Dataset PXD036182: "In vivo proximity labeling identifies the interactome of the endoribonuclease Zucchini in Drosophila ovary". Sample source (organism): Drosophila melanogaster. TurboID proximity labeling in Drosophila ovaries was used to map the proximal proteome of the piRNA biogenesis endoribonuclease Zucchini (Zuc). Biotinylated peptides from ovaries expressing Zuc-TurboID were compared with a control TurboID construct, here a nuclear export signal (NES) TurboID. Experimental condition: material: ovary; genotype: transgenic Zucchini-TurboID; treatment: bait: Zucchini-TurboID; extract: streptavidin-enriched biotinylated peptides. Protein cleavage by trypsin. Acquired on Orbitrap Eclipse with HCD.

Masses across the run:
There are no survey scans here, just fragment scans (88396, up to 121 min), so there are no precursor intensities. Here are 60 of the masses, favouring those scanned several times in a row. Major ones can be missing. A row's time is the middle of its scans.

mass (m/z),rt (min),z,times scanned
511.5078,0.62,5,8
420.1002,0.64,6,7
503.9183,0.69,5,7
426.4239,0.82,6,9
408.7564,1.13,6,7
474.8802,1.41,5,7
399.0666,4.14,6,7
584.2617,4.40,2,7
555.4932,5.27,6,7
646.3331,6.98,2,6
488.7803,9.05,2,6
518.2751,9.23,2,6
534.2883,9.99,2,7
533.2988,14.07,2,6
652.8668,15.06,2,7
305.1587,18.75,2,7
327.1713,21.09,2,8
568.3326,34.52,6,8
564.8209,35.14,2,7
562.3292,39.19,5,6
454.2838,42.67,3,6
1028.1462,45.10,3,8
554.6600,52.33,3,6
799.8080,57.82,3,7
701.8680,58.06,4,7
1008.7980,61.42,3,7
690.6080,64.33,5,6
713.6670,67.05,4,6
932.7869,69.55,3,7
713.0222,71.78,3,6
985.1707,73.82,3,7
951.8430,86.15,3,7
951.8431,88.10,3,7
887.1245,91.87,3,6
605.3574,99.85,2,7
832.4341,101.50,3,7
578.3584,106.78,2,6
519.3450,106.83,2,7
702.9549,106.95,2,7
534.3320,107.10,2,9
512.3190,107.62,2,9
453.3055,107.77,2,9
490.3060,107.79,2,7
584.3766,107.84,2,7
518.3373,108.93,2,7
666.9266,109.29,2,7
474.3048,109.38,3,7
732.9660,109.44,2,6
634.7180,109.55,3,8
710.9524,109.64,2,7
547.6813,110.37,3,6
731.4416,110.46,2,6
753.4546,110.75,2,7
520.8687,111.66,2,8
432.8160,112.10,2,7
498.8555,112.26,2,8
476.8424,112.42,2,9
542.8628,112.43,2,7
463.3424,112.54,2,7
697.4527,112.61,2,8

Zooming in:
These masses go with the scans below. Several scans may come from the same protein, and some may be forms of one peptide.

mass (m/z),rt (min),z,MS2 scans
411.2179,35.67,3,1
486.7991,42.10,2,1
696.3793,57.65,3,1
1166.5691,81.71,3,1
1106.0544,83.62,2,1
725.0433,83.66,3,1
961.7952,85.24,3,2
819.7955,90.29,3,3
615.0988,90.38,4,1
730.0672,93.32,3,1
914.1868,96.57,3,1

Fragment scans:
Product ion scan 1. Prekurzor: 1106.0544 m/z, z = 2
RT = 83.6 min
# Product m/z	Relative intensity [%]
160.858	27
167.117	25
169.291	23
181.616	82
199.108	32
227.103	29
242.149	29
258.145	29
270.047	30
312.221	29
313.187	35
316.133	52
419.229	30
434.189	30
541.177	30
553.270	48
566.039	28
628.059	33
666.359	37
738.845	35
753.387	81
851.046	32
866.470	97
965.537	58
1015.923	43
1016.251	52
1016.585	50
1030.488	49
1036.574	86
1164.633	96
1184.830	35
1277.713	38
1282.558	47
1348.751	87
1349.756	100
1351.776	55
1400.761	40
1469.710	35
Peak annotations: nothing assigned
Peptide: unassigned

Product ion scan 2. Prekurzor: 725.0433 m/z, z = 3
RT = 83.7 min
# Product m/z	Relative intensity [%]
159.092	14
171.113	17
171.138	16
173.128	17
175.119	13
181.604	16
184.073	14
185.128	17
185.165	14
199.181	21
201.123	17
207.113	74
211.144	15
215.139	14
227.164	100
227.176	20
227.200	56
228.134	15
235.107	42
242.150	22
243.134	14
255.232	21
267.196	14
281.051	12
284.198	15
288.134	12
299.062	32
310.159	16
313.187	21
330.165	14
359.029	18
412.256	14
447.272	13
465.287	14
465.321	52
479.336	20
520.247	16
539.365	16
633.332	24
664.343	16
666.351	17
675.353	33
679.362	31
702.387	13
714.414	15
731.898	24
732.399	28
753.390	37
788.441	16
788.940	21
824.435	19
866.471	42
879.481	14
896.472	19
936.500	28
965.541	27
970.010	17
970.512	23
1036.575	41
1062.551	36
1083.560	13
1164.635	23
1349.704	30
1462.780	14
Peak annotations:
m/z 175.119: y1
m/z 207.113: a2
m/z 235.107: b2
m/z 330.165: int. SEI
m/z 520.247: y5
m/z 633.332: y6
m/z 666.351: y13-H2O(2+)
m/z 675.353: y13(2+)
m/z 731.898: y14(2+)
m/z 732.399: y14(2+) M+1
m/z 788.441: y15(2+)
m/z 788.940: y15(2+) M+1
m/z 896.472: y17(2+)
m/z 970.010: y18(2+)
m/z 970.512: y18(2+) M+1
m/z 1062.551: y10
m/z 1349.704: y13
m/z 1462.780: y14
Peptide: SFFSEIISSISDVKLSNSGR (strong)
Source protein: Protein phosphatase PP2A 55 kDa regulatory subunit (tws, P36872)

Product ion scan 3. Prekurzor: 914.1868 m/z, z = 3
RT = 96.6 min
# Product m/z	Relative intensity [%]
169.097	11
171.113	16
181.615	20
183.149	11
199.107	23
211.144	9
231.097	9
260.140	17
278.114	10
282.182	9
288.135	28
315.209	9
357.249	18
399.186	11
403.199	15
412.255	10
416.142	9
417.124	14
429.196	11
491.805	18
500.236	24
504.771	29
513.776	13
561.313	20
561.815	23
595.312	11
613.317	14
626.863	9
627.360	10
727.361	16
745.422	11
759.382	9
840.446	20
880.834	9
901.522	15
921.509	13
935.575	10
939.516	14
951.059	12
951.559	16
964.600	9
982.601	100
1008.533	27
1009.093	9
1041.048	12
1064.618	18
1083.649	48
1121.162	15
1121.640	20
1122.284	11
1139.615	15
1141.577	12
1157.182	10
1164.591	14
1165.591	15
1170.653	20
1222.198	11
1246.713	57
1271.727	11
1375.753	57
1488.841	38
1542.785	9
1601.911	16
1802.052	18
Peak annotations:
m/z 171.113: a2
m/z 183.149: int. PL-CO
m/z 199.107: b2
m/z 211.144: int. PL
m/z 231.097: int. TE
m/z 357.249: y3
m/z 399.186: int. PTEA
m/z 412.255: int. AINL
m/z 429.196: b4
m/z 491.805: y9(2+)
m/z 500.236: b5
m/z 595.312: b6-H2O
m/z 613.317: b6
m/z 727.361: b7
m/z 840.446: b8
m/z 901.522: y16(2+)
m/z 921.509: b9-H2O
m/z 939.516: b9
m/z 951.059: y17(2+)
m/z 951.559: y17(2+) M+1
m/z 964.600: y9-H2O
m/z 982.601: y9
m/z 1008.533: b10-H2O
m/z 1064.618: y19(2+)
m/z 1083.649: y10
m/z 1121.162: y20(2+)
m/z 1246.713: y11
m/z 1271.727: y23(2+)
m/z 1375.753: y12
m/z 1488.841: y13
m/z 1601.911: y14
m/z 1802.052: y16
Peptide: TPTEAINLVSLLLEYTPSARITPLK (very strong)
Source protein: Protein kinase shaggy (sgg, P18431)

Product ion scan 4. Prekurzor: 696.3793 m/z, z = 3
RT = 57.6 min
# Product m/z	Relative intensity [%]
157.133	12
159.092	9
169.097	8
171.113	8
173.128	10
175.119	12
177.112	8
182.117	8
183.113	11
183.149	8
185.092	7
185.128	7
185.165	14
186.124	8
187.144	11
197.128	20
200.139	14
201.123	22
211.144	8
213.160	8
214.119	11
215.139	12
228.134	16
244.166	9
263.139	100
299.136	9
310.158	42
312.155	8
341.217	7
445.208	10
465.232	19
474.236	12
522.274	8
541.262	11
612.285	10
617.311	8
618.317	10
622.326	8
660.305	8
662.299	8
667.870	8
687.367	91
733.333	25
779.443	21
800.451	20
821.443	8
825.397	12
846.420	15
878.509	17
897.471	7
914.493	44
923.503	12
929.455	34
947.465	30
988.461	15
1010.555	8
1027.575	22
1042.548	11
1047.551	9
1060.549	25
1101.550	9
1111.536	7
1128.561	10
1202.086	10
Peak annotations:
m/z 299.136: int. PSN
m/z 341.217: int. IIN
m/z 445.208: int. PFEA
m/z 465.232: b8-H2O(2+)
m/z 474.236: b8(2+)
m/z 541.262: int. PSNLE
m/z 662.299: b5
m/z 687.367: y6
m/z 733.333: b6
m/z 800.451: y7
m/z 846.420: b7
m/z 897.471: y8-NH3
m/z 914.493: y8
m/z 929.455: b8-H2O
m/z 947.465: b8
m/z 1010.555: y9-NH3
m/z 1027.575: y9
m/z 1042.548: b9-H2O
m/z 1060.549: b9
Peptide: KC(cam)PFEAITIINLPSNLEK (strong)
Source protein: Protein Pixie (pix, Q9VSS1)

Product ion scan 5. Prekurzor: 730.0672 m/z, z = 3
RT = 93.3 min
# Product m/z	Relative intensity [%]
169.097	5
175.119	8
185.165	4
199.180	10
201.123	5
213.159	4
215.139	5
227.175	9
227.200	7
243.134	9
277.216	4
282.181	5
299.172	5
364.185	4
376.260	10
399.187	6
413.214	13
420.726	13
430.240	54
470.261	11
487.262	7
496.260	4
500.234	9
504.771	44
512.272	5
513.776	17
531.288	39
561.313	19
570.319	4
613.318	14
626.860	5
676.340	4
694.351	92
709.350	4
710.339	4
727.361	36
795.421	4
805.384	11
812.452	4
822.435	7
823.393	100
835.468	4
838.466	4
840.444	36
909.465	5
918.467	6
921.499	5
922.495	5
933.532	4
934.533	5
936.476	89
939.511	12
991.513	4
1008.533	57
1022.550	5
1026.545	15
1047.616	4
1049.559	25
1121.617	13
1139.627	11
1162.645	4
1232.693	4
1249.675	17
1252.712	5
Compared with scan 3, the neutral mass is about 552.36 Da lighter. The peaks in common include that scan's b5, b6, b7, b8 and b9. Shifted by that mass: scan 3's y9 to 430.240 (y4 here), y10 to 531.288 (y5 here), y11 to 694.351 (y6 here), y12 to 823.393 (y7 here), y13 to 936.476 (y8 here).
Peak annotations:
m/z 175.119: y1
m/z 185.165: int. LV-CO
m/z 199.180: int. LL-CO
m/z 201.123: int. SL
m/z 213.159: int. LV
m/z 215.139: int. LE-CO
m/z 227.175: int. LL
m/z 243.134: int. LE
m/z 299.172: int. AIN
m/z 399.187: int. PTEA
m/z 413.214: y4-NH3
m/z 430.240: y4
m/z 500.234: b5
m/z 512.272: int. PTEAI
m/z 531.288: y5
m/z 613.318: b6
m/z 676.340: y6-H2O
m/z 694.351: y6
m/z 709.350: b7-H2O
m/z 710.339: b7-NH3
m/z 727.361: b7
m/z 805.384: y7-H2O
m/z 812.452: a8
m/z 822.435: b8-H2O
m/z 823.393: y7
m/z 840.444: b8
m/z 918.467: y8-H2O
m/z 921.499: b9-H2O
m/z 922.495: b9-NH3
m/z 936.476: y8
m/z 939.511: b9
m/z 1008.533: b10-H2O
m/z 1026.545: b10
m/z 1049.559: y9
m/z 1121.617: b11-H2O
m/z 1139.627: b11
m/z 1162.645: y10
m/z 1249.675: y11
m/z 1252.712: b12
Peptide: TPTEAINLVSLLLEYTPSAR (strong); alternatively PTTEAINLVSLLLEYTPSAR (very weak)
Source protein: Protein kinase shaggy (sgg, P18431)

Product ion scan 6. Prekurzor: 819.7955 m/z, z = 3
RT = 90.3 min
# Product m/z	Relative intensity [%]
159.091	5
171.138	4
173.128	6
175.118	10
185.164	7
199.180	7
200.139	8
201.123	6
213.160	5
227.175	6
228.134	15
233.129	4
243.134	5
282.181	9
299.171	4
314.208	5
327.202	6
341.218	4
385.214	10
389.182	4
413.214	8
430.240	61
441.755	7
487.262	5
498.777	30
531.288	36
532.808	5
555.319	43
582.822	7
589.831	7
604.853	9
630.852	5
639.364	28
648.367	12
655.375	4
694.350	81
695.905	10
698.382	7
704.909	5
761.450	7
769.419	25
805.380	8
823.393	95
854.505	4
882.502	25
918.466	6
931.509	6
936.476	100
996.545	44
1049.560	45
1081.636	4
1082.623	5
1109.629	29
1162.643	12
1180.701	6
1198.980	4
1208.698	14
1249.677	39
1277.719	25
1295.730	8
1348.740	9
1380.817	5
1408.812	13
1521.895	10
Relative to scan 5, the neutral mass is about 269.18 Da heavier. The peaks in common include scan 5's y4, y5, y6, y7, y8, y9, y10 and y11. Moved by the same mass: scan 5's b5 to 769.419 (b7 here), b6 to 882.502 (b8 here), b7 to 996.545 (b9 here), b8 to 1109.629 (b10 here), b9 to 1208.698 (b11 here).
Peak annotations:
m/z 173.128: int. SL-CO
m/z 175.118: y1
m/z 185.164: int. LV-CO
m/z 199.180: int. LL-CO
m/z 200.139: int. IN-CO
m/z 201.123: int. SL
m/z 213.160: int. LV
m/z 227.175: int. LL
m/z 228.134: int. IN
m/z 243.134: int. LE
m/z 299.171: int. AIN
m/z 314.208: int. SLL
m/z 327.202: int. NLV
m/z 341.218: int. INL
m/z 385.214: b7(2+)
m/z 413.214: y4-NH3
m/z 430.240: y4
m/z 441.755: b8(2+)
m/z 498.777: b9(2+)
m/z 531.288: y5
m/z 555.319: b10(2+)
m/z 604.853: b11(2+)
m/z 639.364: b12-H2O(2+)
m/z 648.367: b12(2+)
m/z 694.350: y6
m/z 695.905: b13-H2O(2+)
m/z 698.382: b6
m/z 704.909: b13(2+)
m/z 761.450: b14(2+)
m/z 769.419: b7
m/z 805.380: y7-H2O
m/z 823.393: y7
m/z 854.505: a8
m/z 882.502: b8
m/z 918.466: y8-H2O
m/z 936.476: y8
m/z 996.545: b9
m/z 1049.560: y9
m/z 1081.636: a10
m/z 1109.629: b10
m/z 1162.643: y10
m/z 1180.701: a11
m/z 1208.698: b11
m/z 1249.677: y11
m/z 1277.719: b12-H2O
m/z 1295.730: b12
m/z 1348.740: y12
m/z 1380.817: a13
m/z 1408.812: b13
m/z 1521.895: b14
Peptide: IRTPTEAINLVSLLLEYTPSAR (very strong)
Source protein: Protein kinase shaggy (sgg, P18431)

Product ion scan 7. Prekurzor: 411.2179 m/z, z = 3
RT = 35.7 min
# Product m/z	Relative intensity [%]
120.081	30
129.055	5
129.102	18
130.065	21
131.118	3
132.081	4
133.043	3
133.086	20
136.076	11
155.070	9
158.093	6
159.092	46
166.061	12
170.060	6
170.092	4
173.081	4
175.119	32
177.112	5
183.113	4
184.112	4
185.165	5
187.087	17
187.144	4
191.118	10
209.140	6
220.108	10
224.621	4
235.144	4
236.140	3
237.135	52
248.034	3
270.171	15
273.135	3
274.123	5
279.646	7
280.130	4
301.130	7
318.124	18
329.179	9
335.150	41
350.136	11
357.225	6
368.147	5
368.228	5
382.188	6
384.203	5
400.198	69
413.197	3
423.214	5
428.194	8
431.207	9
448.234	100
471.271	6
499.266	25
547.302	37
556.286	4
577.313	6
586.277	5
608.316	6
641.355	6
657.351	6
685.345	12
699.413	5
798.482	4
Peak annotations:
m/z 133.043: imm C(cam)
m/z 136.076: imm Y
m/z 158.093: y1-NH3
m/z 159.092: imm W
m/z 175.119: y1
m/z 209.140: a2
m/z 224.621: y3(2+)
m/z 237.135: b2
m/z 273.135: int. HY-CO
m/z 274.123: int. LC(cam)
m/z 301.130: int. HY
m/z 318.124: y2-NH3
m/z 335.150: y2
m/z 382.188: b3-H2O
m/z 400.198: b3
m/z 431.207: y3-NH3
m/z 448.234: y3
m/z 471.271: a4
m/z 499.266: b4
m/z 547.302: y4
m/z 586.277: int. HYVW
m/z 657.351: a5
m/z 685.345: b5
Peptide: VHYVWVLC(cam)R (very strong)
Source protein: Mitochondrial import inner membrane translocase subunit TIM44 (CG11779-RA, H5V8E8)

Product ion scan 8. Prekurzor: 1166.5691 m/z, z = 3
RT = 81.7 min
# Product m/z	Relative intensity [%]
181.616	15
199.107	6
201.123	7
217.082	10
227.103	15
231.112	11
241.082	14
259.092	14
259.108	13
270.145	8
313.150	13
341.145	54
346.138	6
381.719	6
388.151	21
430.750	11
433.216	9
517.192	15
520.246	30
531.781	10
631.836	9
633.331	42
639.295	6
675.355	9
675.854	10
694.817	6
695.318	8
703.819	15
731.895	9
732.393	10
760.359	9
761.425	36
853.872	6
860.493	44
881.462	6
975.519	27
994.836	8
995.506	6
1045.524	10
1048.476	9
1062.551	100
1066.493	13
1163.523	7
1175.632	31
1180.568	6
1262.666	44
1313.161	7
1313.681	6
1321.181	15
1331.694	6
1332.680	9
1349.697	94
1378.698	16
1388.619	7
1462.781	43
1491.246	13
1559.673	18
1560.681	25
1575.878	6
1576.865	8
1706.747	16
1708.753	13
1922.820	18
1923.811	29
Compared with scan 2, this peptide measures about 1324.58 Da heavier. The peaks in common include that scan's y5, y6, y10, y13, y13(2+), y14 and y14(2+). Shifted by that mass: scan 2's b2 to 1559.673 (b13 here).
Peak annotations:
m/z 199.107: int. PT
m/z 201.123: int. IS
m/z 217.082: int. SE
m/z 227.103: int. EP
m/z 231.112: a2
m/z 241.082: int. EE-H2O
m/z 259.092: int. EE
m/z 259.108: b2
m/z 313.150: int. NPT
m/z 341.145: int. PEN
m/z 388.151: b3
m/z 430.750: y8(2+)
m/z 433.216: y4
m/z 517.192: b4
m/z 520.246: y5
m/z 531.781: y10(2+)
m/z 631.836: y12(2+)
m/z 633.331: y6
m/z 675.355: y13(2+)
m/z 675.854: y13(2+) M+1
m/z 731.895: y14(2+)
m/z 732.393: y14(2+) M+1
m/z 761.425: y7
m/z 853.872: b14(2+)
m/z 860.493: y8
m/z 975.519: y9
m/z 1045.524: y10-NH3
m/z 1062.551: y10
m/z 1175.632: y11
m/z 1262.666: y12
m/z 1321.181: y24(2+)
m/z 1331.694: y13-H2O
m/z 1332.680: y13-NH3
m/z 1349.697: y13
m/z 1462.781: y14
m/z 1491.246: y27(2+)
m/z 1559.673: b13
m/z 1560.681: b13 M+1
m/z 1575.878: y15
m/z 1706.747: b14
m/z 1922.820: b16
m/z 1923.811: b16 M+1
Peptide: (pyro)-QFEEPENPTNRSFFSEIISSISDVKLSNSGR (very strong)
Source protein: Protein phosphatase PP2A 55 kDa regulatory subunit (tws, P36872)

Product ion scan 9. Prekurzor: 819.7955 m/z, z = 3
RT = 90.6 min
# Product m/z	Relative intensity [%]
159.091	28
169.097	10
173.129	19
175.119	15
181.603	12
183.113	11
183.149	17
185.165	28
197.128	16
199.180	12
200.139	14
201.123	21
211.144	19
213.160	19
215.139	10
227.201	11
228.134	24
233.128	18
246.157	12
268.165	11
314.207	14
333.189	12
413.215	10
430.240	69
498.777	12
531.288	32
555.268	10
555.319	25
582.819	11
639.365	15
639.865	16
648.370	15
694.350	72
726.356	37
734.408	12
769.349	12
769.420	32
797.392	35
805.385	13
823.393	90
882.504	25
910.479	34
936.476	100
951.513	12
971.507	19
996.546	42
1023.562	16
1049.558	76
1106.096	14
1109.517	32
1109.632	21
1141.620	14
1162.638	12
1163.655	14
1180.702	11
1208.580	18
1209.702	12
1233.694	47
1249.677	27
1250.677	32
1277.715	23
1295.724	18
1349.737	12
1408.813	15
Same precursor as scan 6 and at about the same time. Recurring here: scan 6's y4, y5, y6, y7, y8, y9, y10 and y11.
Peak annotations:
m/z 173.129: int. SL-CO
m/z 175.119: y1
m/z 183.113: int. SL-H2O
m/z 185.165: int. LV-CO
m/z 200.139: int. IN-CO
m/z 201.123: int. SL
m/z 213.160: int. LV
m/z 228.134: int. IN
m/z 246.157: y2
m/z 314.207: int. SLL
m/z 333.189: y3
m/z 413.215: y4-NH3
m/z 430.240: y4
m/z 498.777: b9(2+)
m/z 531.288: y5
m/z 555.319: b10(2+)
m/z 639.365: b12-H2O(2+)
m/z 639.865: b12-H2O(2+) M+1
m/z 648.370: b12(2+)
m/z 694.350: y6
m/z 769.420: b7
m/z 805.385: y7-H2O
m/z 823.393: y7
m/z 882.504: b8
m/z 936.476: y8
m/z 996.546: b9
m/z 1049.558: y9
m/z 1109.632: b10
m/z 1162.638: y10
m/z 1249.677: y11
m/z 1250.677: y11 M+1
m/z 1277.715: b12-H2O
m/z 1295.724: b12
m/z 1408.813: b13
Peptide: IRTPTEAINLVSLLLEYTPSAR (very strong)
Source protein: Protein kinase shaggy (sgg, P18431)

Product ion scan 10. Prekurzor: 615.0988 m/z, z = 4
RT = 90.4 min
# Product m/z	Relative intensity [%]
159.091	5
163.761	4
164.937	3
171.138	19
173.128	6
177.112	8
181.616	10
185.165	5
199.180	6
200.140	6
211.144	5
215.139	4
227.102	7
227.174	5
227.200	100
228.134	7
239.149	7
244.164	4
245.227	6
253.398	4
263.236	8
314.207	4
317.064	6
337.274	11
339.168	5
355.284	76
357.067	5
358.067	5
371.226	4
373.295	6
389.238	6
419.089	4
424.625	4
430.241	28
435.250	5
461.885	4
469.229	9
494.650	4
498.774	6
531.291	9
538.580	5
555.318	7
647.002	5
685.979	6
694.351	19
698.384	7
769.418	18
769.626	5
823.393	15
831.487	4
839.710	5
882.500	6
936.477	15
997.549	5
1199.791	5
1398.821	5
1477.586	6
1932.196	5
Same neutral mass as scan 6, at another charge and at about the same time. Shared peaks include scan 6's b8, b9(2+), b10(2+), y4, y5, y6, y7 and y8.
Peak annotations:
m/z 314.207: int. SLL
m/z 339.168: y6-NH3(2+)
m/z 430.241: y4
m/z 498.774: b9(2+)
m/z 531.291: y5
m/z 555.318: b10(2+)
m/z 694.351: y6
m/z 698.384: b6
m/z 769.418: b7
m/z 823.393: y7
m/z 882.500: b8
m/z 936.477: y8
Peptide: IRTPTEAINLVSLLLEYTPSAR (strong)
Source protein: Protein kinase shaggy (sgg, P18431)

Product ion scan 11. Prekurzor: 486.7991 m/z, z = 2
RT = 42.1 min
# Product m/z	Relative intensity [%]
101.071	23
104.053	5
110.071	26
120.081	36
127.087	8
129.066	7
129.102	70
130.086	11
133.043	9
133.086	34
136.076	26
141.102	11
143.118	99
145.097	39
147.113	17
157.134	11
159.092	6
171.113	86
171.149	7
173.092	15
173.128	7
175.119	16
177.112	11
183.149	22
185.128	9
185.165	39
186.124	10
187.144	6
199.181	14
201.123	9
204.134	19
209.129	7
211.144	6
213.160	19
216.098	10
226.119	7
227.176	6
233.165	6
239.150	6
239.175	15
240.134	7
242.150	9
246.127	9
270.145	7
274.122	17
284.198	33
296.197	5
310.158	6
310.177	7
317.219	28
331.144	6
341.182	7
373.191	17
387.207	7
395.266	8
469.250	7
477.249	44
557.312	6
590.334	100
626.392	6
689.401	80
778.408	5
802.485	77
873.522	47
Peak annotations:
m/z 129.102: y1-H2O
m/z 130.086: y1-NH3
m/z 133.043: imm C(cam)
m/z 143.118: a2
m/z 147.113: y1
m/z 157.134: int. AL-CO
m/z 171.113: b2
m/z 185.128: int. AL
m/z 185.165: int. LV-CO
m/z 186.124: y2-H2O
m/z 204.134: y2
m/z 213.160: int. LV
m/z 246.127: int. LC(cam)-CO
m/z 274.122: int. LC(cam)
m/z 284.198: b3
m/z 317.219: y3
m/z 331.144: int. C(cam)LG
m/z 373.191: int. VLC(cam)
m/z 387.207: int. LC(cam)L
m/z 477.249: y4
m/z 590.334: y5
m/z 689.401: y6
m/z 802.485: y7
m/z 873.522: y8
Peptide: VALVLC(cam)LGK (very strong)
Source protein: Protein Pixie (pix, Q9VSS1)

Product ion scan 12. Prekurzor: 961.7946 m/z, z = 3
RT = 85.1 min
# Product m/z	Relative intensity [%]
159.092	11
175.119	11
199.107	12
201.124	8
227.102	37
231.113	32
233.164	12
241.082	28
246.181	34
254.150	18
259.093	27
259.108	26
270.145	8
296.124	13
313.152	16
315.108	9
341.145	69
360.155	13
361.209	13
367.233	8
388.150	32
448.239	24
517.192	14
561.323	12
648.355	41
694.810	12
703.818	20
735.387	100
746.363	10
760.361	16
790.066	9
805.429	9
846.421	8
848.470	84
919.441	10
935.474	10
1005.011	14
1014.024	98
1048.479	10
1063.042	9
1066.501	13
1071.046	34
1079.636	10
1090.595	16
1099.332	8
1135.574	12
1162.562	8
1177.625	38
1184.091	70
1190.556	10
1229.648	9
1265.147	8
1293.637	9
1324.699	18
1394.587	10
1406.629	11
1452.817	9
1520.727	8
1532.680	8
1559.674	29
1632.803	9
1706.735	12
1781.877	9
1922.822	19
Relative to scan 8, the neutral mass is about 614.32 Da lighter. The peaks in common include that scan's b2, b3, b4, b13, b14 and b16. Shifted by that mass, divided by the ion's charge: that scan's y12 to 648.355 (y6 here), y13 to 735.387 (y7 here), y14 to 848.470 (y8 here), y24(2+) to 1014.024 (y18(2+) here), y27(2+) to 1184.091 (y21(2+) here).
Peak annotations:
m/z 199.107: int. PT
m/z 201.124: int. IS
m/z 227.102: int. EP
m/z 231.113: a2
m/z 241.082: int. EE-H2O
m/z 246.181: y2
m/z 259.093: int. EE
m/z 259.108: b2
m/z 313.152: int. NPT
m/z 341.145: int. PEN
m/z 360.155: a3
m/z 361.209: y3
m/z 388.150: b3
m/z 448.239: y4
m/z 517.192: b4
m/z 561.323: y5
m/z 648.355: y6
m/z 735.387: y7
m/z 848.470: y8
m/z 1005.011: y18-H2O(2+)
m/z 1014.024: y18(2+)
m/z 1071.046: y19(2+)
m/z 1090.595: y10
m/z 1135.574: y20(2+)
m/z 1177.625: y11
m/z 1184.091: y21(2+)
m/z 1324.699: y12
m/z 1394.587: b12-H2O
m/z 1559.674: b13
m/z 1706.735: b14
m/z 1922.822: b16
Peptide: (pyro)-QFEEPENPTNRSFFSEIISSISDVK (very strong)
Source protein: Protein phosphatase PP2A 55 kDa regulatory subunit (tws, P36872)

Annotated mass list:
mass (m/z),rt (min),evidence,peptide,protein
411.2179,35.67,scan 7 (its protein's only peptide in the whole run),VHYVWVLC(cam)R,Mitochondrial import inner membrane translocase subunit TIM44 (H5V8E8) (rests on one peptide)
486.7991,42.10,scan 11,VALVLC(cam)LGK,pix
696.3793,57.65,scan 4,KC(cam)PFEAITIINLPSNLEK,pix
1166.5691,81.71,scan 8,(pyro)-QFEEPENPTNRSFFSEIISSISDVKLSNSGR,tws
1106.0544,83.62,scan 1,no label,-
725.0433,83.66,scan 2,SFFSEIISSISDVKLSNSGR,tws
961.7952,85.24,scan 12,(pyro)-QFEEPENPTNRSFFSEIISSISDVK,tws
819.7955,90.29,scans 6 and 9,IRTPTEAINLVSLLLEYTPSAR,sgg
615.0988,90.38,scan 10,IRTPTEAINLVSLLLEYTPSAR,sgg
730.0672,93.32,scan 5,TPTEAINLVSLLLEYTPSAR,sgg
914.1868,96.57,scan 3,TPTEAINLVSLLLEYTPSARITPLK,sgg

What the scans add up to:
- Scans 2, 8 and 12: 3 peptides of Protein phosphatase PP2A 55 kDa regulatory subunit (tws, P36872). These scans cover residues 321-351 of its 499 residues.
- Scans 3, 5, 6, 9 and 10: 3 peptides of Protein kinase shaggy (sgg, P18431). These scans cover residues 305-331 of its 514 residues.
- Scans 4 and 11: 2 peptides of Protein Pixie (pix, Q9VSS1). These scans cover residues 72-89 and 478-486 of its 611 residues.